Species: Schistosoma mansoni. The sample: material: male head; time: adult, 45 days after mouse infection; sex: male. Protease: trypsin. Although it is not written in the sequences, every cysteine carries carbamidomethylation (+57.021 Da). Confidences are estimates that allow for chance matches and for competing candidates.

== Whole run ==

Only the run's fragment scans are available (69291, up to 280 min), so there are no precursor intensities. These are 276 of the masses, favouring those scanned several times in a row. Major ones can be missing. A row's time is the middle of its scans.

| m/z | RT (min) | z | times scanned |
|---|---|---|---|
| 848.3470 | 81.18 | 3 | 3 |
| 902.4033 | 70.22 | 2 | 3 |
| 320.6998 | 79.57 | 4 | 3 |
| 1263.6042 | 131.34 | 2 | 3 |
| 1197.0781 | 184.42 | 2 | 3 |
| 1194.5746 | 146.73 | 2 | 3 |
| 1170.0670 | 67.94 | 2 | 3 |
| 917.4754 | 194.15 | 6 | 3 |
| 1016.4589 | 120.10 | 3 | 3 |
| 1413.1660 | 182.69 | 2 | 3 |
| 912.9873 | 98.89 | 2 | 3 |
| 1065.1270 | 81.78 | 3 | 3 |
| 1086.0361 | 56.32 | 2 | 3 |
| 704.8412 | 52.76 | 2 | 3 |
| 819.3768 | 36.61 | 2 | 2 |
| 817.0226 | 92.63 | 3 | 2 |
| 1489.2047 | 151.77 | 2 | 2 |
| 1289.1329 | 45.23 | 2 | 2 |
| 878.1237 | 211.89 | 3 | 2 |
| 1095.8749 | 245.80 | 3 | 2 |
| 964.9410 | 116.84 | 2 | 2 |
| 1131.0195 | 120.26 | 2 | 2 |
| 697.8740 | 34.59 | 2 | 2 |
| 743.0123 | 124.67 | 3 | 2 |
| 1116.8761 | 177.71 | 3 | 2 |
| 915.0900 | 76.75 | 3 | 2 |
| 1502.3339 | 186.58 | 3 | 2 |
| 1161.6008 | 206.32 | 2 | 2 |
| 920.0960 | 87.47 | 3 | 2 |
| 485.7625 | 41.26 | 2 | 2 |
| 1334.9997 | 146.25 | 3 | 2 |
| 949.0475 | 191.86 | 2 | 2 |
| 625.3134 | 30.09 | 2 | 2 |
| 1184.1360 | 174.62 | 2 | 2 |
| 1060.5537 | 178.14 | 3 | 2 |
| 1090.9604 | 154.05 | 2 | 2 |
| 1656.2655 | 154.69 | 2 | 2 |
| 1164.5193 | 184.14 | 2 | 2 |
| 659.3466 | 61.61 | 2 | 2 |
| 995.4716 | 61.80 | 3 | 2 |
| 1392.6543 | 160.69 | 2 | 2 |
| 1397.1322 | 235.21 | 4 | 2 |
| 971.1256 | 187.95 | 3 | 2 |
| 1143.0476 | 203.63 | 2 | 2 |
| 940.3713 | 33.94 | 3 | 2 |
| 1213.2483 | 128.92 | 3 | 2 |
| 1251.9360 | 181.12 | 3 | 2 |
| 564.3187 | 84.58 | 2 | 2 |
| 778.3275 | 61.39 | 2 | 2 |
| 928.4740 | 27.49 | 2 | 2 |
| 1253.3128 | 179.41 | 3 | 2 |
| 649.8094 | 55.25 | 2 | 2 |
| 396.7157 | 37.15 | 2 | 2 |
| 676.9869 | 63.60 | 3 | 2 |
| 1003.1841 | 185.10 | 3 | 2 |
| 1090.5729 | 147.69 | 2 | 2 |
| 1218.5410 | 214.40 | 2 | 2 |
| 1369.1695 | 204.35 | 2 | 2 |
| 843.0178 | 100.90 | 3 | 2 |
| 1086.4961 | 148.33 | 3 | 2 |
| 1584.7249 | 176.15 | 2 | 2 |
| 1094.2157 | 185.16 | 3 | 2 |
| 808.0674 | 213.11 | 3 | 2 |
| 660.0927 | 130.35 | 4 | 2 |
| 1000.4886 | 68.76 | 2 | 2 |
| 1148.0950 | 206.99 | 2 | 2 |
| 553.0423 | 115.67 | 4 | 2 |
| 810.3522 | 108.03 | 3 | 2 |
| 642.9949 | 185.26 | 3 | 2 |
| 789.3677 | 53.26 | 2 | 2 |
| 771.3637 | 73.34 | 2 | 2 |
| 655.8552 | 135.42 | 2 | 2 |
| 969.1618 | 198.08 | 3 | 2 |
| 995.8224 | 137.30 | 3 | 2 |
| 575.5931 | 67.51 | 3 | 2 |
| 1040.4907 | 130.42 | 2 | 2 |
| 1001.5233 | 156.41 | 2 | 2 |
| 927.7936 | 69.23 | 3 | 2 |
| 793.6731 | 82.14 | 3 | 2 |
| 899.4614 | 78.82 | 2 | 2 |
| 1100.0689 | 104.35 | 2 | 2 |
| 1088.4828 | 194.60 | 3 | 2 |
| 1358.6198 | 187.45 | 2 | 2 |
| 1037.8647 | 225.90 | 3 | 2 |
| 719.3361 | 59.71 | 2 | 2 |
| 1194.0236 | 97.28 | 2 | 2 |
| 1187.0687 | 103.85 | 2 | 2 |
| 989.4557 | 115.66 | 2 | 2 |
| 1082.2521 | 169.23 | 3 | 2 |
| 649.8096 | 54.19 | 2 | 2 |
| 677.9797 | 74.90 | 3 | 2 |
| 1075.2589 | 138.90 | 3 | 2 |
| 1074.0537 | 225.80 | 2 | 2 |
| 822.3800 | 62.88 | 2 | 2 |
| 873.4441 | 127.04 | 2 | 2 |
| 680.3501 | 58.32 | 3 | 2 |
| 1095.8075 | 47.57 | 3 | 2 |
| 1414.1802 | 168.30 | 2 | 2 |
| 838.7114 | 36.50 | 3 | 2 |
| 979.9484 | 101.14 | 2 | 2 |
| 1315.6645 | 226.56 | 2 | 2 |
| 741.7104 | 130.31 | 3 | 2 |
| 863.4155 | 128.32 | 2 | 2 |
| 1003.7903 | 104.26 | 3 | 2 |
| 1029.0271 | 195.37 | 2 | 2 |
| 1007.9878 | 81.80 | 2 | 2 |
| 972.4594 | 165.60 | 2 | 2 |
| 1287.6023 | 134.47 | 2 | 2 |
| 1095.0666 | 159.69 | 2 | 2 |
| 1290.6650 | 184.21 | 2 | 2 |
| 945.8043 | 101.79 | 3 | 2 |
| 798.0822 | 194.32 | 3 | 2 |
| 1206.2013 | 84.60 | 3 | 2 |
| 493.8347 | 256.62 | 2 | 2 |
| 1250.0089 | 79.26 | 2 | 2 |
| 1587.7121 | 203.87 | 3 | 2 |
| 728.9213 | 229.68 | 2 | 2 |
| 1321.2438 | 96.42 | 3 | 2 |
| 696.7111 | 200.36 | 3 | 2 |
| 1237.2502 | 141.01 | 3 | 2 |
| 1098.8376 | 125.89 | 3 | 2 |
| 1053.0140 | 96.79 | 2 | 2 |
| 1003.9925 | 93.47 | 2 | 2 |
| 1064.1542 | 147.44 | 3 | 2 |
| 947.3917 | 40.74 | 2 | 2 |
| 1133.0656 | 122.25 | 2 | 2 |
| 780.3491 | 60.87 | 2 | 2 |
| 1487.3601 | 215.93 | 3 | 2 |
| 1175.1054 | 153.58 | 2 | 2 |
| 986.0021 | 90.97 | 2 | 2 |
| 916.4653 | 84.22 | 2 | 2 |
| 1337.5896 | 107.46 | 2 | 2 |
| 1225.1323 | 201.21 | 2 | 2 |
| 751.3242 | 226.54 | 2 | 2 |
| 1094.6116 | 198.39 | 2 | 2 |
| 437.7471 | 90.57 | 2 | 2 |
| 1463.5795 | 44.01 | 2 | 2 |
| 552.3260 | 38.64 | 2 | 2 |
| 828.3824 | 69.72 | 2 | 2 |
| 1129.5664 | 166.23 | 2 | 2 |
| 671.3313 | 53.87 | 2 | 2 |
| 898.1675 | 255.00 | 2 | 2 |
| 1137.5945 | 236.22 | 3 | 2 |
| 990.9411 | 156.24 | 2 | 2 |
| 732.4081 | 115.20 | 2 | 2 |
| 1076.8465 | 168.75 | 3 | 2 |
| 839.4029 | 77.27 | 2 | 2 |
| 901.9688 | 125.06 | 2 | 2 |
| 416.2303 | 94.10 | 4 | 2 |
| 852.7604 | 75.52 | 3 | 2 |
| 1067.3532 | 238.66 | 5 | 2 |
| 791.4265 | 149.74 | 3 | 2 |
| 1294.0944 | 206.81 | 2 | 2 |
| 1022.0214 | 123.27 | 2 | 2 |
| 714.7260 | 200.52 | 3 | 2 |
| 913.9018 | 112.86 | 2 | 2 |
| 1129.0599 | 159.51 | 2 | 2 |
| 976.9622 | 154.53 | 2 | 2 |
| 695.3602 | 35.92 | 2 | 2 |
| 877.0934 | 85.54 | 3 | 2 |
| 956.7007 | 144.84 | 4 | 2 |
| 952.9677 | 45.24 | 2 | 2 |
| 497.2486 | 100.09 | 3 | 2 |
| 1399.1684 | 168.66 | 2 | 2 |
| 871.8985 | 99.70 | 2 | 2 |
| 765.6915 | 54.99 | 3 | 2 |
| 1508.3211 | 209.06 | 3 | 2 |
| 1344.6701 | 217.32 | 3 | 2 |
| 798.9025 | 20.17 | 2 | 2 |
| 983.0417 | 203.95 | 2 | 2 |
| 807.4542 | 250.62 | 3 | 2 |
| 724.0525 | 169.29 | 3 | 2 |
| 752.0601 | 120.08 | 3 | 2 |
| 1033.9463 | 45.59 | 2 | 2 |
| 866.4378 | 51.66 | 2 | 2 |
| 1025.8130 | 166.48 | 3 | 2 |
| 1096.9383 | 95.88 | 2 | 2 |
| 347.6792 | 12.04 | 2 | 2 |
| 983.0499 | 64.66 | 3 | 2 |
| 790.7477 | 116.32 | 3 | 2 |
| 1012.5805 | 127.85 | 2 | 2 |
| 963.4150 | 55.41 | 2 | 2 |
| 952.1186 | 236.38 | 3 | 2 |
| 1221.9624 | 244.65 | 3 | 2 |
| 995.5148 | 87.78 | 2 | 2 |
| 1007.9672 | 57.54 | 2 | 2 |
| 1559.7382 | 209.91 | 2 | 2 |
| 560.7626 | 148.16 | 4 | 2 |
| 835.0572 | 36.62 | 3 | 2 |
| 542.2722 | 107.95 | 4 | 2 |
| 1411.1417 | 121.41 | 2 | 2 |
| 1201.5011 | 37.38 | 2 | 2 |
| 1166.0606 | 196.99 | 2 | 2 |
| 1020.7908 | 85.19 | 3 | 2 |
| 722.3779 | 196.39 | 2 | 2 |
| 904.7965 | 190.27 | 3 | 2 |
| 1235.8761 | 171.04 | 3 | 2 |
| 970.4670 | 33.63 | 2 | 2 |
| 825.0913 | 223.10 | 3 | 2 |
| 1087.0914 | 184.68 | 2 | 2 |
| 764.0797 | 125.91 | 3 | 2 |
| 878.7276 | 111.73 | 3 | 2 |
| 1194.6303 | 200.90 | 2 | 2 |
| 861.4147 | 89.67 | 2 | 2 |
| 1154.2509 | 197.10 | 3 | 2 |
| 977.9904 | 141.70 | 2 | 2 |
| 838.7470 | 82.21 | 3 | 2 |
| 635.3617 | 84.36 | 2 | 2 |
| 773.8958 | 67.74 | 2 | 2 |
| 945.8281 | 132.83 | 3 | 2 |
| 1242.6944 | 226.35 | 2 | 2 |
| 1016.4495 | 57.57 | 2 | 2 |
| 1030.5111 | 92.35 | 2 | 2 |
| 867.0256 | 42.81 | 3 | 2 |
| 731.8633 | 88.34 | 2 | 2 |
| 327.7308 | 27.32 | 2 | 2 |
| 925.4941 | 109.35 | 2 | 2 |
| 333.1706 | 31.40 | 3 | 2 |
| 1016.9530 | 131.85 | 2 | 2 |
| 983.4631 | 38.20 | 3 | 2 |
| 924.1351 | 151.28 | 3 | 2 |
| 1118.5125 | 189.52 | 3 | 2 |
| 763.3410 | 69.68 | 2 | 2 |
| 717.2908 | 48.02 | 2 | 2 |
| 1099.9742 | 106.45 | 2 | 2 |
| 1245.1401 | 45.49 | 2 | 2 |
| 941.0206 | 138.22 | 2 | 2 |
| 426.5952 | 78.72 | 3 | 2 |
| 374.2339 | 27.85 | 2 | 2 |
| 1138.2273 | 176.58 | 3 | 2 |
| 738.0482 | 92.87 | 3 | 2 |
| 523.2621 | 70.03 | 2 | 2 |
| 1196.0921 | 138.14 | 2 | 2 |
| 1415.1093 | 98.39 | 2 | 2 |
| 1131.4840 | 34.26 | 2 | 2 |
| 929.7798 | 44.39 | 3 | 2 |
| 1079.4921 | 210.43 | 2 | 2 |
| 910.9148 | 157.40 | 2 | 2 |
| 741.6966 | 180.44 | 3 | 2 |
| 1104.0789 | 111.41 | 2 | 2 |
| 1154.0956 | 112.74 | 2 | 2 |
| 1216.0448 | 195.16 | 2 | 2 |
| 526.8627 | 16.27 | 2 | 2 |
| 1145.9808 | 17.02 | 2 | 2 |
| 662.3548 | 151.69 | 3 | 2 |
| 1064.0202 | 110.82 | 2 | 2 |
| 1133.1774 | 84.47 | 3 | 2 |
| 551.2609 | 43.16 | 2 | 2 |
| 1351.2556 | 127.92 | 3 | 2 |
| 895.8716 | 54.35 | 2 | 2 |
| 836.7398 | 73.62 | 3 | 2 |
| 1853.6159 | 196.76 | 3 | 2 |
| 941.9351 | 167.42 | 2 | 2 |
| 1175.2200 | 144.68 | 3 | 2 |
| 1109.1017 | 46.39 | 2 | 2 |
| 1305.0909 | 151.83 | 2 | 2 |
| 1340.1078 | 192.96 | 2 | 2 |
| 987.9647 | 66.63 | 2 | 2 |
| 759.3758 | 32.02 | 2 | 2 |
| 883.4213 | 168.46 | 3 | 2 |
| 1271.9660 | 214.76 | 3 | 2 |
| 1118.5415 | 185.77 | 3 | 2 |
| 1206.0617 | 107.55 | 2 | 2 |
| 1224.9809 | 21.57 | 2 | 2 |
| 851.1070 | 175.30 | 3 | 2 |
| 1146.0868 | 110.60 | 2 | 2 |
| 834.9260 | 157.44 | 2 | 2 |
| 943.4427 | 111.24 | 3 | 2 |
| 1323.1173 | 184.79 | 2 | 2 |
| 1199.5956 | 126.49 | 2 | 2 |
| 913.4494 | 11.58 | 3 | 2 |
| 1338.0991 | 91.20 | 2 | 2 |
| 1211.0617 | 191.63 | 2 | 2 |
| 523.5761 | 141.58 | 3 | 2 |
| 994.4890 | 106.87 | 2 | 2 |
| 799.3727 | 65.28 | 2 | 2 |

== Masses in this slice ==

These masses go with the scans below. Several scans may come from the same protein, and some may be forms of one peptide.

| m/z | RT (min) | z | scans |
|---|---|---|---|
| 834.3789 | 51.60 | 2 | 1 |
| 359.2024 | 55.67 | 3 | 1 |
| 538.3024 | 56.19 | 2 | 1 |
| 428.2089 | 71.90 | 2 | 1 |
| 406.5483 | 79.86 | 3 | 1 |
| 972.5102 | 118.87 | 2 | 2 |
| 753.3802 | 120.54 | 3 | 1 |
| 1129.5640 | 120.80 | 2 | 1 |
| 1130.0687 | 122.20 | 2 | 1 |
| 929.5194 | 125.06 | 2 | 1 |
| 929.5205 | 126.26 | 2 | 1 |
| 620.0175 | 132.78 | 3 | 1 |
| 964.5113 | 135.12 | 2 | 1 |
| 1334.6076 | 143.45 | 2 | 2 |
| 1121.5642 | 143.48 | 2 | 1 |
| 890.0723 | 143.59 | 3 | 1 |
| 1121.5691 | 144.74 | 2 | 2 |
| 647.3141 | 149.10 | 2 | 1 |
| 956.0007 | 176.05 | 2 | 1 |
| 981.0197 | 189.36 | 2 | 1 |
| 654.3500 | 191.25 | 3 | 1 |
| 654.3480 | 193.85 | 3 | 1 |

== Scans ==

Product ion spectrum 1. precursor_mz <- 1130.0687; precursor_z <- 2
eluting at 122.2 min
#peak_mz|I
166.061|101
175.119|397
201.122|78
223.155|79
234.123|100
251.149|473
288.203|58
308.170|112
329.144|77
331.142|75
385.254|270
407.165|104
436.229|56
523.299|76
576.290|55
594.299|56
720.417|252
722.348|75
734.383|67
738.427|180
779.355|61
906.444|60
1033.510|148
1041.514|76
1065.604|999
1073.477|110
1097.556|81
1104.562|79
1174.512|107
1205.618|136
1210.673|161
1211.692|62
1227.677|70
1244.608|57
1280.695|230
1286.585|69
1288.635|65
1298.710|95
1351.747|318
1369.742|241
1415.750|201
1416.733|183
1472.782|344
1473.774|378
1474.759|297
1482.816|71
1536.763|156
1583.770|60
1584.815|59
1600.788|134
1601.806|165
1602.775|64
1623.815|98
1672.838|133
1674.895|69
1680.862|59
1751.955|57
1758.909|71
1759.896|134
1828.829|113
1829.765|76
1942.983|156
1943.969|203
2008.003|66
Interpretation: LHGQSAQGPLTAAEVYAM[Oxidation]LER selected as M+1
Match confidence: strong
Labelled peaks: y1 175.12; y14 1536.76; y19 2008.00; b2 251.15; b3 308.17; b4 436.23; b6 594.30; b7 722.35; b16 1623.82; y6-CH4SO 734.38; y10-CH4SO 1104.56; y11-CH4SO 1205.62; y13-CH4SO 1415.75; y19-CH4SO 1943.97; b6-H2O 576.29; b20-H2O++ 1033.51; a2 223.16; precursor-CH4SO++ 1097.56

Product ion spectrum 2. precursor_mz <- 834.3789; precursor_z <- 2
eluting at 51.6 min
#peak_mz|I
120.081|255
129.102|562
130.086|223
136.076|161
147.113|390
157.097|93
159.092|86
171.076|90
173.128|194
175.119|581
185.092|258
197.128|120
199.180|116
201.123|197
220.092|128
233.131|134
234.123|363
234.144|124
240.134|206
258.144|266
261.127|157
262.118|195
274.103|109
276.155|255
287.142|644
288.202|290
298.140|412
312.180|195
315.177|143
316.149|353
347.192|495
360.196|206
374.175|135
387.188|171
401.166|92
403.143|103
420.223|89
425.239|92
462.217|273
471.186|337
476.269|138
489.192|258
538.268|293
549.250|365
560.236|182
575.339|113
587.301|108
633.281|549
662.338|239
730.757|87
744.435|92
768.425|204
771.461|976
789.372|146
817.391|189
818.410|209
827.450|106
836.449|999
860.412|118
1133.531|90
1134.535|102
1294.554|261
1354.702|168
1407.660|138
Interpretation: NFICCLANHPEHR
Match confidence: strong
Labelled peaks: y1 175.12; y2 312.18; y4 538.27; y6 789.37; y7 860.41; y9 1133.53; b2 262.12; a2 234.12; immonium F 120.08; y9 13C 1134.54

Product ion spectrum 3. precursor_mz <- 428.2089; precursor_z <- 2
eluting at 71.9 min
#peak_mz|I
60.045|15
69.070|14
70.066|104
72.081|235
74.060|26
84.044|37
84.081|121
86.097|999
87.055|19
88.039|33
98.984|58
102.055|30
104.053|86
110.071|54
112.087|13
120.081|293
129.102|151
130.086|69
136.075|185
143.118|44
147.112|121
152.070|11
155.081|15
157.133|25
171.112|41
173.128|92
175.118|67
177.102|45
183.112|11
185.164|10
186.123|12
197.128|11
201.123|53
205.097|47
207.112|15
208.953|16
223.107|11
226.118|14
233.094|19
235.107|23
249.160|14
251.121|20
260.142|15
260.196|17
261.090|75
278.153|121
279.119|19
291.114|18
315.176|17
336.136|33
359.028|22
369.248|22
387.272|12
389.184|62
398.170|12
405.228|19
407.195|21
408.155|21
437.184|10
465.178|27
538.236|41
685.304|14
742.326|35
Interpretation: LGFMEMK
Match confidence: very strong
Labelled peaks: y1 147.11; y2 278.15; y3 407.20; y4 538.24; y5 685.30; y6 742.33; b2 171.11; y1-H2O 129.10; y1-NH3 130.09; y2-H2O 260.14; y3-H2O 389.18; a2 143.12; int(GF-CO) 177.10; int(GF) 205.10; int(ME-CO) 233.09; int(ME) 261.09; int(GFM) 336.14; int(FME) 408.16; int(GFME) 465.18; immonium E-H2O 84.04; immonium K-NH3 84.08; immonium L/I 86.10; immonium E 102.06; immonium M 104.05; immonium F 120.08

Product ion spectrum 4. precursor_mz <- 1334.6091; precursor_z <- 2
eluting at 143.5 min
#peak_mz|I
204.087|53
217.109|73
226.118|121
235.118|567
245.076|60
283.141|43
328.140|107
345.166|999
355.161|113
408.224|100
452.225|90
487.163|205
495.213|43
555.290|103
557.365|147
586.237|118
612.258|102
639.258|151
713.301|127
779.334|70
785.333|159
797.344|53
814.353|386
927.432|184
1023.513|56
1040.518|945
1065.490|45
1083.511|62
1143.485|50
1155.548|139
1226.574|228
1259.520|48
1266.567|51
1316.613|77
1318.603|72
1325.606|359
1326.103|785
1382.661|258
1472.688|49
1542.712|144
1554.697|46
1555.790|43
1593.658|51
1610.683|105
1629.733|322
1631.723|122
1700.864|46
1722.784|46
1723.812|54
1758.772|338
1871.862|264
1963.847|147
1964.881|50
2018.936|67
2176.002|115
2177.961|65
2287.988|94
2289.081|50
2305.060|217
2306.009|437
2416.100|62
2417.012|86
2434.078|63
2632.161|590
Interpretation: HPQEGTFLESCGVADLITTCYGGR
Match confidence: very strong
Labelled peaks: y4 452.23; y5 612.26; y6 713.30; y7 814.35; y8 927.43; y9 1040.52; y10 1155.55; y11 1226.57; y13 1382.66; y14 1542.71; y15 1629.73; y16 1758.77; y17 1871.86; y18 2018.94; y21 2306.01; y22 2434.08; b2 235.12; b7 797.34; y9-NH3 1023.51; y21-H2O 2287.99; y22-H2O 2416.10; b2-H2O 217.11; b3-H2O 345.17; b7-H2O 779.33; b15-H2O 1610.68; precursor-H2O++ 1325.61; precursor-NH3++ 1326.10; int(PQ) 226.12; int(PQE) 355.16

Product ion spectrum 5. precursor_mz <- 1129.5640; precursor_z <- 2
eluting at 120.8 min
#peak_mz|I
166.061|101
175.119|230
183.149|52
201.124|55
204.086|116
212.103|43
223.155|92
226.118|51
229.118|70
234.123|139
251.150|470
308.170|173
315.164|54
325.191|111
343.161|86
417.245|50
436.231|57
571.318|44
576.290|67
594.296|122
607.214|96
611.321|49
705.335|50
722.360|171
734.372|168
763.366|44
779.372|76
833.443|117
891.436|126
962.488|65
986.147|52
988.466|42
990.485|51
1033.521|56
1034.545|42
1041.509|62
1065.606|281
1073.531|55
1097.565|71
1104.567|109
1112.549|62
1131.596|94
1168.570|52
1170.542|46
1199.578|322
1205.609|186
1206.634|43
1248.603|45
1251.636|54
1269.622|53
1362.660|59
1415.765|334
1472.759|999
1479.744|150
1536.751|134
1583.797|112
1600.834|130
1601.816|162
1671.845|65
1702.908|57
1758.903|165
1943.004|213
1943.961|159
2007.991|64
Interpretation: LHGQSAQGPLTAAEVYAM[Oxidation]LER
Match confidence: very strong
Labelled peaks: y1 175.12; y3 417.25; y10 1168.57; y11 1269.62; y13 1479.74; y14 1536.75; y19 2007.99; b2 251.15; b3 308.17; b4 436.23; b6 594.30; b7 722.36; b8 779.37; y5-CH4SO 571.32; y8-CH4SO 962.49; y10-CH4SO 1104.57; y11-CH4SO 1205.61; y15-CH4SO 1600.83; y17-CH4SO 1758.90; b6-H2O 576.29; b7-NH3 705.34; b11-NH3 1073.53; b20-H2O++ 1033.52; a2 223.16; precursor-CH4SO++ 1097.57

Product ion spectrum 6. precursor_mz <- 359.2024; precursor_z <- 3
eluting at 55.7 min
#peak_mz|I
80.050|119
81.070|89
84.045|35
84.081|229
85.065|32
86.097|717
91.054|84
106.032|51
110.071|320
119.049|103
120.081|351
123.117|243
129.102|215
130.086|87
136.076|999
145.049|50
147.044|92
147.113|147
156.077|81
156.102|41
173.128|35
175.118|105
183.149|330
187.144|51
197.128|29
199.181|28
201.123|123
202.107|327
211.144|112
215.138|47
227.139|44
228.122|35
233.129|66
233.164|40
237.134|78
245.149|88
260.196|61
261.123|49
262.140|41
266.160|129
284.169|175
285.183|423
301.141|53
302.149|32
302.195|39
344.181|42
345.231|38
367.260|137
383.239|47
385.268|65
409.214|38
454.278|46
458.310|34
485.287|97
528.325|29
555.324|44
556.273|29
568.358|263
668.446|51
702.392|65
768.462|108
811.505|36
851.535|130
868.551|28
Interpretation: YPIFTAVHK
Match confidence: very strong
Labelled peaks: y1 147.11; y2 284.17; y3 383.24; y4 454.28; y5 555.32; y6 702.39; b2 261.12; y1-H2O 129.10; y1-NH3 130.09; y2-H2O 266.16; a2 233.13; immonium K-NH3 84.08; immonium L/I 86.10; immonium H 110.07; immonium F 120.08; immonium Y 136.08

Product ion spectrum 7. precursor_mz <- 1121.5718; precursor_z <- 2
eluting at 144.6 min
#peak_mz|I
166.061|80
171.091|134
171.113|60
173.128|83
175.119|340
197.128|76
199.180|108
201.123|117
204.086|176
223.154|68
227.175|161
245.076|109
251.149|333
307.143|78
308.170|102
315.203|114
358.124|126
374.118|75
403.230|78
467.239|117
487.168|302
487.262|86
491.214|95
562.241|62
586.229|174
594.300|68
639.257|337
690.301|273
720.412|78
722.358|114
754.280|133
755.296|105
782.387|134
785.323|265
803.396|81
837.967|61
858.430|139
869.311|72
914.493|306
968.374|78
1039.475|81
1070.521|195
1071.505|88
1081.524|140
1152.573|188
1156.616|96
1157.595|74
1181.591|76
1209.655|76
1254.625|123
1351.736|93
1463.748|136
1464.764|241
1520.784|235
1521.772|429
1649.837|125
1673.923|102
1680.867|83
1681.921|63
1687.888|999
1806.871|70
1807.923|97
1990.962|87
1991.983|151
Relative to scan 5, this peptide measures about 15.98 Da lighter. Recurring here: scan 5's b2, b3, b6, b7 and y1. Shifted by that mass: scan 5's y10 to 1152.57, y13 to 1463.75, y14 to 1520.78, y19 to 1991.98.
Interpretation: LHGQSAQGPLTAAEVYAMLER
Match confidence: very strong
Labelled peaks: y1 175.12; y6 782.39; y9 1081.52; y10 1152.57; y13 1463.75; y14 1520.78; y19 1991.98; b2 251.15; b3 308.17; b6 594.30; b7 722.36; b9-H2O 858.43; b16-H2O++ 803.40; a2 223.15

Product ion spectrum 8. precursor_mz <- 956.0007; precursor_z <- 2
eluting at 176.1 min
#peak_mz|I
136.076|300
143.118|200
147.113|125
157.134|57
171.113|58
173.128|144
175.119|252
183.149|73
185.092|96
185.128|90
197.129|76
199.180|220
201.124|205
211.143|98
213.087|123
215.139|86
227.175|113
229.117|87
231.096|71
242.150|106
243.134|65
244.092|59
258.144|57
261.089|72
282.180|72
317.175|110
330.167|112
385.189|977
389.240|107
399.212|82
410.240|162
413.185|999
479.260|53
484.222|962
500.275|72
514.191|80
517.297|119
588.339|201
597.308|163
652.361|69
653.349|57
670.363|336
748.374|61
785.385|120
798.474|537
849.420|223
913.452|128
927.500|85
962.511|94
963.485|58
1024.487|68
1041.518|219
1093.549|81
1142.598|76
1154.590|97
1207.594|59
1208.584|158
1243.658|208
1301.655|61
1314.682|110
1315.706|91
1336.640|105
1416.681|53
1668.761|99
Interpretation: [Gln->pyro-Glu]-QMGIALATTNEPLAQLEK
Match confidence: very strong
Labelled peaks: y1 147.11; y3 389.24; y4 517.30; y5 588.34; y7 798.47; y8 927.50; y10 1142.60; y11 1243.66; y12 1314.68; b4 413.19; b5 484.22; b6 597.31; y2-H2O 258.14; y4-NH3 500.28; a4 385.19; int(GIA) 242.15; int(PLA) 282.18; int(PLAQ) 410.24; int(PLAQLE) 652.36

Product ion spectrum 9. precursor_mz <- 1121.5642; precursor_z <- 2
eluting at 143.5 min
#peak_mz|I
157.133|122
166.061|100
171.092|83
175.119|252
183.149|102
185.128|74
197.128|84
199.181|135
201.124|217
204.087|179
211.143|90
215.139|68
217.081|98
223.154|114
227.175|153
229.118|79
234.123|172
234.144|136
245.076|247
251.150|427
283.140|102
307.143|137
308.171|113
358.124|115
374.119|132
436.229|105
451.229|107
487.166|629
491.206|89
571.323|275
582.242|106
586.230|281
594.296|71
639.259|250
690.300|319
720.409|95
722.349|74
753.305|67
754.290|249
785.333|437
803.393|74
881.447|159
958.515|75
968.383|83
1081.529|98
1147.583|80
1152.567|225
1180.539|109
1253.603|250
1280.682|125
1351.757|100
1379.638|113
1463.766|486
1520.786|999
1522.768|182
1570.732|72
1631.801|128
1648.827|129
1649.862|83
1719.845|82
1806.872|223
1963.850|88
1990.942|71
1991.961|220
The same precursor as scan 7. The peaks in common include that scan's b6, b7, y1, y9, y10, y13, y14 and y19.
Interpretation: LHGQSAQGPLTAAEVYAMLER
Match confidence: very strong
Labelled peaks: y1 175.12; y7 881.45; y9 1081.53; y10 1152.57; y11 1253.60; y13 1463.77; y14 1520.79; y15 1648.83; y16 1719.85; y17 1806.87; y19 1991.96; b2 251.15; b3 308.17; b4 436.23; b6 594.30; b7 722.35; y15-NH3 1631.80; b16-H2O++ 803.39; a2 223.15; int(QGP) 283.14

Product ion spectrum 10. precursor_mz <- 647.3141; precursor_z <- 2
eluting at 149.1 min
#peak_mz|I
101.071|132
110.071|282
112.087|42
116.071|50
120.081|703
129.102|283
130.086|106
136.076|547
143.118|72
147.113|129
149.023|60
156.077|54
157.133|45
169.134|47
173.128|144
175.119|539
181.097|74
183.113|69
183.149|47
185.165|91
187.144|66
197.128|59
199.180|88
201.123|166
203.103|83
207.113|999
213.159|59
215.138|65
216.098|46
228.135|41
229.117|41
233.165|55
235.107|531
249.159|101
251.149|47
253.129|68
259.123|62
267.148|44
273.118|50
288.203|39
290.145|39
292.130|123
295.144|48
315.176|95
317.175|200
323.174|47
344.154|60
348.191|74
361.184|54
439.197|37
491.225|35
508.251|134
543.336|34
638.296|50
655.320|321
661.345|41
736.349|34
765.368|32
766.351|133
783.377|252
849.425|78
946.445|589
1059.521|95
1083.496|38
Interpretation: SFIYQFFADR
Match confidence: very strong
Labelled peaks: y1 175.12; y2 290.15; y3 361.18; y4 508.25; y5 655.32; y6 783.38; y7 946.45; y8 1059.52; b2 235.11; b3 348.19; y2-NH3 273.12; y3-NH3 344.15; y4-NH3 491.23; y5-NH3 638.30; y6-H2O 765.37; y6-NH3 766.35; a2 207.11; int(FF-CO) 267.15; int(YQ) 292.13; int(FF) 295.14; int(YQF) 439.20; immonium Q 101.07; immonium R-NH3 112.09; immonium F 120.08; immonium Y 136.08

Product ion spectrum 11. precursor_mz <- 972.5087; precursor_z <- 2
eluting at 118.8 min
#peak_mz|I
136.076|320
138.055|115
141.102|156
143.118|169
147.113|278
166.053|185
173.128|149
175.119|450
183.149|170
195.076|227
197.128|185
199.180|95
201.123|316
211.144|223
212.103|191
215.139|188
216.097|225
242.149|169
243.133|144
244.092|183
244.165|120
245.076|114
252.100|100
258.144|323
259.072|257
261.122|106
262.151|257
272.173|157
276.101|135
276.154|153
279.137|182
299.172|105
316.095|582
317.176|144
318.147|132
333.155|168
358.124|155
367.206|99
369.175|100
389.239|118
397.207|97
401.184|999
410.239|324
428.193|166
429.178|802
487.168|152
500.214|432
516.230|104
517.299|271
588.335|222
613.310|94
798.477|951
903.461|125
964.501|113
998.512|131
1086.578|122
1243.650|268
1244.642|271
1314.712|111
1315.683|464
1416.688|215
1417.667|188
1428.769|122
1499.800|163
Compared with scan 8, the neutral mass is about 33.02 Da heavier. The peaks in common include that scan's y1, y3, y4, y5, y7 and y11.
Interpretation: QM[Oxidation]GIALATTNEPLAQLEK
Match confidence: very strong
Labelled peaks: y1 147.11; y2 276.15; y3 389.24; y4 517.30; y5 588.34; y7 798.48; y11 1243.65; b2 276.10; b9 903.46; y2-H2O 258.14; b2-CH4SO 212.10; b2-NH3 259.07; b3-NH3 316.10; b4-H2O 428.19; b4-NH3 429.18; b5-NH3 500.21; int(GIA) 242.15; int(M[Oxidation]GI) 318.15; int(PLAQ) 410.24

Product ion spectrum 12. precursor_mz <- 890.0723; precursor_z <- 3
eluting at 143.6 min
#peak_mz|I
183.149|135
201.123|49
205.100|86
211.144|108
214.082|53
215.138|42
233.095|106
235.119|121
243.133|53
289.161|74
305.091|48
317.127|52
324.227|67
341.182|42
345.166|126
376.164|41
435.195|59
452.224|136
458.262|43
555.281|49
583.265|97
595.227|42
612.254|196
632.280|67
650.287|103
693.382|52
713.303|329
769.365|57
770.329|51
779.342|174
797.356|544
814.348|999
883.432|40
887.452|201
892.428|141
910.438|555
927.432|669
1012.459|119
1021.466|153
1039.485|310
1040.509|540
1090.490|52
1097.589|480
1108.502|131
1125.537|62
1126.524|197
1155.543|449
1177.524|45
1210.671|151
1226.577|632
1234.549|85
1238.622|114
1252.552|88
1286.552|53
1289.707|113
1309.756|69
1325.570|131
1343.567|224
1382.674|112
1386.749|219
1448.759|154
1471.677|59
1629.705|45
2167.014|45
The same neutral mass as scan 4, in a different charge state and at about the same time. Shared peaks include scan 4's y5, y6, y7, y8, y9, y10, y11 and y13.
Interpretation: HPQEGTFLESCGVADLITTCYGGR
Match confidence: very strong
Labelled peaks: y3 289.16; y4 452.22; y5 612.25; y6 713.30; y7 814.35; y8 927.43; y9 1040.51; y10 1155.54; y11 1226.58; y13 1382.67; b2 235.12; b6 650.29; b7 797.36; b8 910.44; b9 1039.49; b10 1126.52; b11 1286.55; b12 1343.57; y4-NH3 435.20; y5-NH3 595.23; b3-H2O 345.17; b6-H2O 632.28; b7-H2O 779.34; b8-H2O 892.43; b9-H2O 1021.47; b10-H2O 1108.50; int(IT) 215.14; int(LE) 243.13; int(SCG) 305.09; int(CGV) 317.13
Likely interfering peptide: TMVPILIDQSVSAYDK (2+), giving b2 233.10; y7 769.37; y9 1012.46; y10 1125.54; y11 1238.62; y13 1448.76

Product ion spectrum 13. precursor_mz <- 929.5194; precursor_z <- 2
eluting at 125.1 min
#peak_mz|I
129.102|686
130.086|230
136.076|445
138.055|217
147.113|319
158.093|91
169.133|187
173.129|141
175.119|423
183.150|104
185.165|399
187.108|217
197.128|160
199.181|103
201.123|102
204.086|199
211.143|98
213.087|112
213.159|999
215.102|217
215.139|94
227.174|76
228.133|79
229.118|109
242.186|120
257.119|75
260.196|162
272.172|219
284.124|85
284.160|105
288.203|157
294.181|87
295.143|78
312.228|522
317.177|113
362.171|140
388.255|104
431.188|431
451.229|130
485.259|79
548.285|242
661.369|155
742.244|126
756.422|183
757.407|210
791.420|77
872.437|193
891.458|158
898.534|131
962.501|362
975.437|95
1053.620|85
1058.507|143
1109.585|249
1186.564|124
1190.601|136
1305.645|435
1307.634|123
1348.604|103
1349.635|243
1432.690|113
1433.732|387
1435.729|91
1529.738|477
Interpretation: IVVIKDEVATELCGALK
Match confidence: very strong
Labelled peaks: y1 147.11; y2 260.20; y4 388.26; y5 548.29; y6 661.37; y8 891.46; y9 962.50; y11 1190.60; y12 1305.65; y13 1433.73; b2 213.16; b3 312.23; y1-H2O 129.10; y1-NH3 130.09; y2-H2O 242.19; a2 185.17

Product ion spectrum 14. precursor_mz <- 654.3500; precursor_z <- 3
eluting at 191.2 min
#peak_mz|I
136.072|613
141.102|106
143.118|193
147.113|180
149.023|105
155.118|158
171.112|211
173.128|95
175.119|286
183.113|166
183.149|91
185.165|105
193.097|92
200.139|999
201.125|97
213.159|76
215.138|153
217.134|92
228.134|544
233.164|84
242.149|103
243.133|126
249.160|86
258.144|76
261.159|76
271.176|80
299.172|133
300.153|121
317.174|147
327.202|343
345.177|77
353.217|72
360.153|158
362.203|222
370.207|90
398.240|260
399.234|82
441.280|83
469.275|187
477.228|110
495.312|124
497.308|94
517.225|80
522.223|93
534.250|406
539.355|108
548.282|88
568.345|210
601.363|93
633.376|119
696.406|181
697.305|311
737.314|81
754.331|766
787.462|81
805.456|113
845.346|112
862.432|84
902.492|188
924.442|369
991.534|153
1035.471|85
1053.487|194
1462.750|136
Interpretation: NIVAVAAGVIEGLGYGDNTK
Match confidence: very strong
Labelled peaks: y1 147.11; y3 362.20; y4 477.23; y5 534.25; y7 754.33; y9 924.44; y10 1053.49; b2 228.13; b3 327.20; b4 398.24; b5 497.31; b6 568.35; b8 696.41; y3-NH3 345.18; y5-NH3 517.23; y7-NH3 737.31; y10-H2O 1035.47; a2 200.14; int(VA-CO) 143.12; int(VA) 171.11; int(IV-CO) 185.17; int(IV) 213.16; int(IE-CO) 215.14; int(AVA) 242.15; int(IE) 243.13; int(VAAG) 299.17; int(IEG) 300.15

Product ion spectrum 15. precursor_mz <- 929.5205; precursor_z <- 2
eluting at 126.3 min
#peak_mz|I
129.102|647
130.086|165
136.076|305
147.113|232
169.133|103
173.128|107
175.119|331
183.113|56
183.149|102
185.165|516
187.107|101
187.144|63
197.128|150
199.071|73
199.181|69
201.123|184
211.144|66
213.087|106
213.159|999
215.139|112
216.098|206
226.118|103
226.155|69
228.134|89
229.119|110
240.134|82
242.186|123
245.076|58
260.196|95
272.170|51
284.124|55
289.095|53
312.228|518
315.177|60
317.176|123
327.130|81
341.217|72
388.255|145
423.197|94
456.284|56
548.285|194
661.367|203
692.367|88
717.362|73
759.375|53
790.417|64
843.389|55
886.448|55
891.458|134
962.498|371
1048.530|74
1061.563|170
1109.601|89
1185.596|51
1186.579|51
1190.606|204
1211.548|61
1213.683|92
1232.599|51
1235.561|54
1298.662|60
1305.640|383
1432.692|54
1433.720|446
Same precursor as scan 13. The peaks in common include that scan's y4, y5, y6, y8, y9, y11, y12 and y13.
Interpretation: IVVIKDEVATELCGALK
Match confidence: very strong
Labelled peaks: y1 147.11; y2 260.20; y4 388.26; y5 548.29; y6 661.37; y7 790.42; y8 891.46; y9 962.50; y10 1061.56; y11 1190.61; y12 1305.64; y13 1433.72; y13++ 717.36; b2 213.16; b3 312.23; y1-H2O 129.10; y1-NH3 130.09; y2-H2O 242.19; a2 185.17; int(EV-CO) 201.12; int(EV) 229.12; int(DE) 245.08; int(CGA) 289.10; int(VIKD) 456.28

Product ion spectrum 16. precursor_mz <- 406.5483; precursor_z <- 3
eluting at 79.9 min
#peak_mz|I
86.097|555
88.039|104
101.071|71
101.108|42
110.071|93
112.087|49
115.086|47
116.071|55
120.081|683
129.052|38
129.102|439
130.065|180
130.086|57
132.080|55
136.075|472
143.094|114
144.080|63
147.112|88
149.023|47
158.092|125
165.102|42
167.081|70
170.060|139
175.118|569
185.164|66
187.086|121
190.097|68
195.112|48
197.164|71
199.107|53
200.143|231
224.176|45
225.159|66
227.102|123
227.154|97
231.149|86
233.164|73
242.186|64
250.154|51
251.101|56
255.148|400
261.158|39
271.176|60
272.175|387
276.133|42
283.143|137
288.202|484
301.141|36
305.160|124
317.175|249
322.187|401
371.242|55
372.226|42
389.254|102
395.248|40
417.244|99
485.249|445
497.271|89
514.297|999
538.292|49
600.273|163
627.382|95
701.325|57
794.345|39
Interpretation: KLFQTDYFR
Match confidence: very strong
Labelled peaks: y1 175.12; y2 322.19; y3 485.25; y4 600.27; y5 701.33; b2 242.19; b3 389.25; y1-NH3 158.09; y2-NH3 305.16; b2-H2O 224.18; b2-NH3 225.16; b3-H2O 371.24; b3-NH3 372.23; b4-H2O++ 250.15; a1 101.11; int(LF-CO) 233.16; int(LF) 261.16; int(FQ) 276.13; immonium L/I 86.10; immonium D 88.04; immonium Q 101.07; immonium R-NH3 112.09; immonium F 120.08; immonium Y 136.08

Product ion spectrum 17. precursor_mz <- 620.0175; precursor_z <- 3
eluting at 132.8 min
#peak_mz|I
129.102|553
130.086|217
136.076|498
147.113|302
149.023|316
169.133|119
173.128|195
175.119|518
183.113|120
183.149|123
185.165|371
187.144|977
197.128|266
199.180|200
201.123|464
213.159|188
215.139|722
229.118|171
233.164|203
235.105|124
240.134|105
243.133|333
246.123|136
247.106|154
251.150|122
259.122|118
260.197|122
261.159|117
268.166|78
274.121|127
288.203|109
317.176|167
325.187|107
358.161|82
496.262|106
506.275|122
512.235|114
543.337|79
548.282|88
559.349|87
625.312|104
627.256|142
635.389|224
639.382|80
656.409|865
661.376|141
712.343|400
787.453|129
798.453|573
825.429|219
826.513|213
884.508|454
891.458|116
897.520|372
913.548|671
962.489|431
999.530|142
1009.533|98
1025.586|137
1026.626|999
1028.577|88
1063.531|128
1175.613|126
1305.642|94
Same neutral mass as scan 15, at another charge, but 7 min later. Shared peaks include that scan's b2, y1, y2, y5, y6, y8, y9 and y12.
Interpretation: IVVIKDEVATELCGALK
Match confidence: strong
Labelled peaks: y1 147.11; y2 260.20; y5 548.28; y6 661.38; y8 891.46; y9 962.49; y12 1305.64; b2 213.16; y1-H2O 129.10; y1-NH3 130.09; a2 185.17

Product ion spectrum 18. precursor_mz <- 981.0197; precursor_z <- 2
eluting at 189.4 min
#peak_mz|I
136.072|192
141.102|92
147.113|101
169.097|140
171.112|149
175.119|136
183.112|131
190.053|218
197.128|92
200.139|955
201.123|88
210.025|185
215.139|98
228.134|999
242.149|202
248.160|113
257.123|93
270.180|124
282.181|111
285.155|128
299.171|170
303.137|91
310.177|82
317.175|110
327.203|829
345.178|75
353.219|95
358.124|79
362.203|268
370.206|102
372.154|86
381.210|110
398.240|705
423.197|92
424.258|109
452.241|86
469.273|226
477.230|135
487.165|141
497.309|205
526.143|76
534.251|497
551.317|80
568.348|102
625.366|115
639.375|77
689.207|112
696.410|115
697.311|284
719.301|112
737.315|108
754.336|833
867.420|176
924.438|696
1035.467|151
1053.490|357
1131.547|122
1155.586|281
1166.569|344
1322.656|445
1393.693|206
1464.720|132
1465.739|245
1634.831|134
The same neutral mass as scan 14, at another charge, but 2 min earlier. Recurring here: that scan's b8, y1, y3, y4, y5, y7, y9 and y10.
Interpretation: NIVAVAAGVIEGLGYGDNTK
Match confidence: very strong
Labelled peaks: y1 147.11; y2 248.16; y3 362.20; y4 477.23; y5 534.25; y6 697.31; y7 754.34; y8 867.42; y9 924.44; y10 1053.49; y11 1166.57; y13 1322.66; y14 1393.69; y15 1464.72; y17 1634.83; b2 228.13; b3 327.20; b4 398.24; b5 497.31; b6 568.35; b8 696.41; y3-NH3 345.18; y7-NH3 737.32; y10-H2O 1035.47; b3-NH3 310.18; b4-NH3 381.21; b6-NH3 551.32; a2 200.14; int(VA) 171.11; int(AVA) 242.15; int(VAV) 270.18; int(VAAG) 299.17

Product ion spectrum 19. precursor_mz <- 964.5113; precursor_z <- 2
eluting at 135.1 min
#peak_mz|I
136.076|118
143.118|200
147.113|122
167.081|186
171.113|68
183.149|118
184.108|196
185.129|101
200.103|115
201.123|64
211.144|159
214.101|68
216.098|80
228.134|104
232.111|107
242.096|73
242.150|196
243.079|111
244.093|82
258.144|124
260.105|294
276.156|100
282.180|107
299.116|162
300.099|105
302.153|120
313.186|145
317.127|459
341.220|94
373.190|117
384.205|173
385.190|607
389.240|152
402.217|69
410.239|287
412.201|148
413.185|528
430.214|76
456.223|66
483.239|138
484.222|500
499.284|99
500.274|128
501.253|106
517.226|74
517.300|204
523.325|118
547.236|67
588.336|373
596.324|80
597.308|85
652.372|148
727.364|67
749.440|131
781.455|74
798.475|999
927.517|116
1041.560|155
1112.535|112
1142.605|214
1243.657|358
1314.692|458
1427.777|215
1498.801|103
Against scan 11, this peptide measures about 15.99 Da lighter. Shared peaks include that scan's y1, y2, y3, y4, y5, y7 and y11. Moved by the same mass: that scan's b2 to 260.11.
Interpretation: QMGIALATTNEPLAQLEK
Match confidence: very strong
Labelled peaks: y1 147.11; y2 276.16; y3 389.24; y4 517.30; y5 588.34; y7 798.48; y8 927.52; y9 1041.56; y10 1142.61; y11 1243.66; y12 1314.69; y13 1427.78; y14 1498.80; b2 260.11; b3 317.13; b4 430.21; b5 501.25; y2-H2O 258.14; y4-H2O 499.28; y4-NH3 500.27; y7-NH3 781.46; b2-H2O 242.10; b2-NH3 243.08; b3-H2O 299.12; b3-NH3 300.10; b4-H2O 412.20; b4-NH3 413.19; b5-H2O 483.24; b5-NH3 484.22; b6-H2O 596.32; b6-NH3 597.31; b11-H2O 1112.54; a2 232.11; a4 402.22; int(GI-CO) 143.12; int(GI) 171.11; int(PL-CO) 183.15; int(IA) 185.13; int(AQ) 200.10; int(PL) 211.14; int(TN) 216.10; int(QL) 242.15; int(NE) 244.09; int(PLA) 282.18; int(MGI) 302.15; int(LAQ) 313.19; int(MGIA) 373.19; int(PLAQ) 410.24; int(PLAQL) 523.33; int(PLAQLE) 652.37

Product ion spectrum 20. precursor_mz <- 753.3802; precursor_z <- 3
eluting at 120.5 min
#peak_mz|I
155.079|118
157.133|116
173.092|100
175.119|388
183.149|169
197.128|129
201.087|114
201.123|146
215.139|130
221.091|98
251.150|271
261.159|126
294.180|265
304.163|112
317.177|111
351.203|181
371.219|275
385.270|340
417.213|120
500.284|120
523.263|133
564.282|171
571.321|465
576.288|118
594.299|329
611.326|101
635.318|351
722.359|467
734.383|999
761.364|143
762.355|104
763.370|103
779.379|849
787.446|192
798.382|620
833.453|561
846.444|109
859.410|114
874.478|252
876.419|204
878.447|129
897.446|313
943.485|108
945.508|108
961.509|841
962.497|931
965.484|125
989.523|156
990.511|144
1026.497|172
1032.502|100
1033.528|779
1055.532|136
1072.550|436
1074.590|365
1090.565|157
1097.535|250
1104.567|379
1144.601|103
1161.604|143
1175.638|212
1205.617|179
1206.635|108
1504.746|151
The same neutral mass as scan 5, in a different charge state and at about the same time. Recurring here: that scan's b2, b6, b7, b8 and y1.
Interpretation: LHGQSAQGPLTAAEVYAM[Oxidation]LER
Match confidence: very strong
Labelled peaks: y1 175.12; y2 304.16; y4 564.28; y5 635.32; y6 798.38; y7 897.45; y8 1026.50; y9 1097.54; b2 251.15; b5 523.26; b6 594.30; b7 722.36; b8 779.38; b10 989.52; b11 1090.57; b12 1161.60; y4-CH4SO 500.28; y5-CH4SO 571.32; y6-CH4SO 734.38; y7-CH4SO 833.45; y8-CH4SO 962.50; y9-CH4SO 1033.53; y10-CH4SO 1104.57; y11-CH4SO 1205.62; b6-H2O 576.29; b8-H2O 761.36; b8-NH3 762.36; b9-NH3 859.41; b11-H2O 1072.55

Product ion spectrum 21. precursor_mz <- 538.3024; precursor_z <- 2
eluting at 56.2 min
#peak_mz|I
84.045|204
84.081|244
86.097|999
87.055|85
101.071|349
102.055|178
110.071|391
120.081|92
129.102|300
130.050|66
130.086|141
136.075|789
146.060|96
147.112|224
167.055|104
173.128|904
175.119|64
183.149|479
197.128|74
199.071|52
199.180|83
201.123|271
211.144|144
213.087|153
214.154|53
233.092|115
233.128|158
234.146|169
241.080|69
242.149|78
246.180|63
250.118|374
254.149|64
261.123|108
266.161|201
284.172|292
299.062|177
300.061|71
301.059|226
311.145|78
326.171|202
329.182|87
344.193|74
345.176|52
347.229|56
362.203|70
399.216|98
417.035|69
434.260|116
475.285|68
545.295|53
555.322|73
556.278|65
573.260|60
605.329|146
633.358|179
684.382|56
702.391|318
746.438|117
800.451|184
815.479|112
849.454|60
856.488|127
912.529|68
The same neutral mass as scan 6, in a different charge state. Recurring here: that scan's b2, y1, y2, y5 and y6.
Interpretation: YPIFTAVHK
Match confidence: very strong
Labelled peaks: y1 147.11; y2 284.17; y5 555.32; y6 702.39; y7 815.48; y8 912.53; b2 261.12; y1-H2O 129.10; y1-NH3 130.09; y2-H2O 266.16; y6-H2O 684.38; a2 233.13; immonium K-NH3 84.08; immonium L/I 86.10; immonium H 110.07; immonium F 120.08; immonium Y 136.08
Likely interfering peptide: SLQIAQSLSK (2+), giving b2 201.12; y2 234.15; b3 329.18; y3 347.23; y4 434.26; y6 633.36; y7 746.44

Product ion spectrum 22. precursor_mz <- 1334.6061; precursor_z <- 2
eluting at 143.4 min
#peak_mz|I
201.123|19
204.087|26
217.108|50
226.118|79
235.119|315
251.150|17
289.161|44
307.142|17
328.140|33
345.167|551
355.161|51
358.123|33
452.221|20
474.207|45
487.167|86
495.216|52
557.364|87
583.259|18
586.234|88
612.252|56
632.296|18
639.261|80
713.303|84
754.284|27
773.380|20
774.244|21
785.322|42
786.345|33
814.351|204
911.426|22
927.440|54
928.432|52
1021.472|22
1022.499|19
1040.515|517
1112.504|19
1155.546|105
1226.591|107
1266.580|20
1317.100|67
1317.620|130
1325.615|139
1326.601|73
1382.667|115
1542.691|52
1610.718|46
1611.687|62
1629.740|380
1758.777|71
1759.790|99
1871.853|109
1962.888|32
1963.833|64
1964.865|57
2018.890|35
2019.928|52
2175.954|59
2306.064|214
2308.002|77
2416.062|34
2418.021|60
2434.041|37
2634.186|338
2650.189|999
The same neutral mass as scan 12, at another charge and at about the same time. The peaks in common include scan 12's y5, y6, y7, y8, y9, y10, y11 and y13.
Interpretation: HPQEGTFLESCGVADLITTCYGGR
Match confidence: very strong
Labelled peaks: y3 289.16; y4 452.22; y5 612.25; y6 713.30; y7 814.35; y8 927.44; y9 1040.52; y10 1155.55; y11 1226.59; y13 1382.67; y14 1542.69; y15 1629.74; y16 1758.78; y17 1871.85; y21 2306.06; b2 235.12; y9-H2O 1022.50; y22-H2O 2416.06; b2-H2O 217.11; b3-H2O 345.17; b4-H2O 474.21; b9-H2O 1021.47; b15-H2O 1610.72; b15-NH3 1611.69; precursor-H2O++ 1325.62; int(PQ) 226.12; int(PQE) 355.16; y16 13C 1759.79

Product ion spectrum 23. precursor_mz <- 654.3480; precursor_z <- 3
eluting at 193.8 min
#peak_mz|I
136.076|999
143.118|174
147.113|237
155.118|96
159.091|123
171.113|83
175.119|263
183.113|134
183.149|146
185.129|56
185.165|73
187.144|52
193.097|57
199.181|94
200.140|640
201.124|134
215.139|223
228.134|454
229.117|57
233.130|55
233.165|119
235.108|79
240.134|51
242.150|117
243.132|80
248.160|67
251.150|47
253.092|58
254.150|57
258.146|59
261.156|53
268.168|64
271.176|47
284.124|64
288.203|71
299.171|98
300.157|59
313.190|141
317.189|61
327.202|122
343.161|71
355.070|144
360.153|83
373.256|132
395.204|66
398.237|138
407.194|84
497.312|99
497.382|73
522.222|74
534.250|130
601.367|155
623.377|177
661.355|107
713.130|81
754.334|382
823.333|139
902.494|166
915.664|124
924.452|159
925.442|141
Same neutral mass as scan 18, in a different charge state, but 4 min later. Recurring here: that scan's b2, b3, b4, b5, y1, y2, y5 and y7.
Interpretation: NIVAVAAGVIEGLGYGDNTK
Match confidence: strong
Labelled peaks: y1 147.11; y2 248.16; y5 534.25; y7 754.33; b2 228.13; b3 327.20; b4 398.24; b5 497.31; a2 200.14; int(VA-CO) 143.12; int(VA) 171.11; int(IE-CO) 215.14; int(AVA) 242.15; int(IE) 243.13; int(VAAG) 299.17; int(IEG) 300.16; immonium Y 136.08

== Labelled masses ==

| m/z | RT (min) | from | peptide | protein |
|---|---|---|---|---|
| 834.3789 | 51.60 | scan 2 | NFICCLANHPEHR | Glycerol-3-phosphate dehydrogenase [NAD(+)] (C4Q5J8) |
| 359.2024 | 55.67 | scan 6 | YPIFTAVHK | Glycerol-3-phosphate dehydrogenase [NAD(+)] (C4Q5J8) |
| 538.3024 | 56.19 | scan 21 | YPIFTAVHK | Glycerol-3-phosphate dehydrogenase [NAD(+)] (C4Q5J8) |
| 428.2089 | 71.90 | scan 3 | LGFMEMK | Glycerol-3-phosphate dehydrogenase [NAD(+)] (C4Q5J8) |
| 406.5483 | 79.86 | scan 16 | KLFQTDYFR | Glycerol-3-phosphate dehydrogenase [NAD(+)] (C4Q5J8) |
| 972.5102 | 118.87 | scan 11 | QM[Oxidation]GIALATTNEPLAQLEK | Glycerol-3-phosphate dehydrogenase [NAD(+)] (C4Q5J8) |
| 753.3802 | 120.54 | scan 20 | LHGQSAQGPLTAAEVYAM[Oxidation]LER | Glycerol-3-phosphate dehydrogenase [NAD(+)] (C4Q5J8) |
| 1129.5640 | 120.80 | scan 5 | LHGQSAQGPLTAAEVYAM[Oxidation]LER | Glycerol-3-phosphate dehydrogenase [NAD(+)] (C4Q5J8) |
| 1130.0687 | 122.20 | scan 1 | LHGQSAQGPLTAAEVYAM[Oxidation]LER selected as M+1 | Glycerol-3-phosphate dehydrogenase [NAD(+)] (C4Q5J8) |
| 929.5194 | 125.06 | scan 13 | IVVIKDEVATELCGALK | Glycerol-3-phosphate dehydrogenase [NAD(+)] (C4Q5J8) |
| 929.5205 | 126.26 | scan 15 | IVVIKDEVATELCGALK | Glycerol-3-phosphate dehydrogenase [NAD(+)] (C4Q5J8) |
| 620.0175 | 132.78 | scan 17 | IVVIKDEVATELCGALK | Glycerol-3-phosphate dehydrogenase [NAD(+)] (C4Q5J8) |
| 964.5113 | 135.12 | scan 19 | QMGIALATTNEPLAQLEK | Glycerol-3-phosphate dehydrogenase [NAD(+)] (C4Q5J8) |
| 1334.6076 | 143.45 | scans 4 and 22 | HPQEGTFLESCGVADLITTCYGGR | Glycerol-3-phosphate dehydrogenase [NAD(+)] (C4Q5J8) |
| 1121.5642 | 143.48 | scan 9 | LHGQSAQGPLTAAEVYAMLER | Glycerol-3-phosphate dehydrogenase [NAD(+)] (C4Q5J8) |
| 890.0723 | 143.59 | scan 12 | HPQEGTFLESCGVADLITTCYGGR | Glycerol-3-phosphate dehydrogenase [NAD(+)] (C4Q5J8) |
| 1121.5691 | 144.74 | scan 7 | LHGQSAQGPLTAAEVYAMLER | Glycerol-3-phosphate dehydrogenase [NAD(+)] (C4Q5J8) |
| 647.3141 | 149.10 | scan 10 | SFIYQFFADR | Glycerol-3-phosphate dehydrogenase [NAD(+)] (C4Q5J8) |
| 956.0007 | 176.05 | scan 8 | [Gln->pyro-Glu]-QMGIALATTNEPLAQLEK | Glycerol-3-phosphate dehydrogenase [NAD(+)] (C4Q5J8) |
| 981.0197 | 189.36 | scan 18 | NIVAVAAGVIEGLGYGDNTK | Glycerol-3-phosphate dehydrogenase [NAD(+)] (C4Q5J8) |
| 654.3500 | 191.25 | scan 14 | NIVAVAAGVIEGLGYGDNTK | Glycerol-3-phosphate dehydrogenase [NAD(+)] (C4Q5J8) |
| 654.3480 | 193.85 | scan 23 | NIVAVAAGVIEGLGYGDNTK | Glycerol-3-phosphate dehydrogenase [NAD(+)] (C4Q5J8) |

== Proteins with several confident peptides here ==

- Scans 1, 2, 3, 4, 5, 6, 7, 8, 9, 10, 11, 12, 13, 14, 15, 16, 17, 18, 19, 20, 21, 22 and 23: 10 peptides of Glycerol-3-phosphate dehydrogenase [NAD(+)] (C4Q5J8). These scans cover residues 180-225, 231-271, 274-291, 294-314, 321-329 and 339-351 of its 351 residues.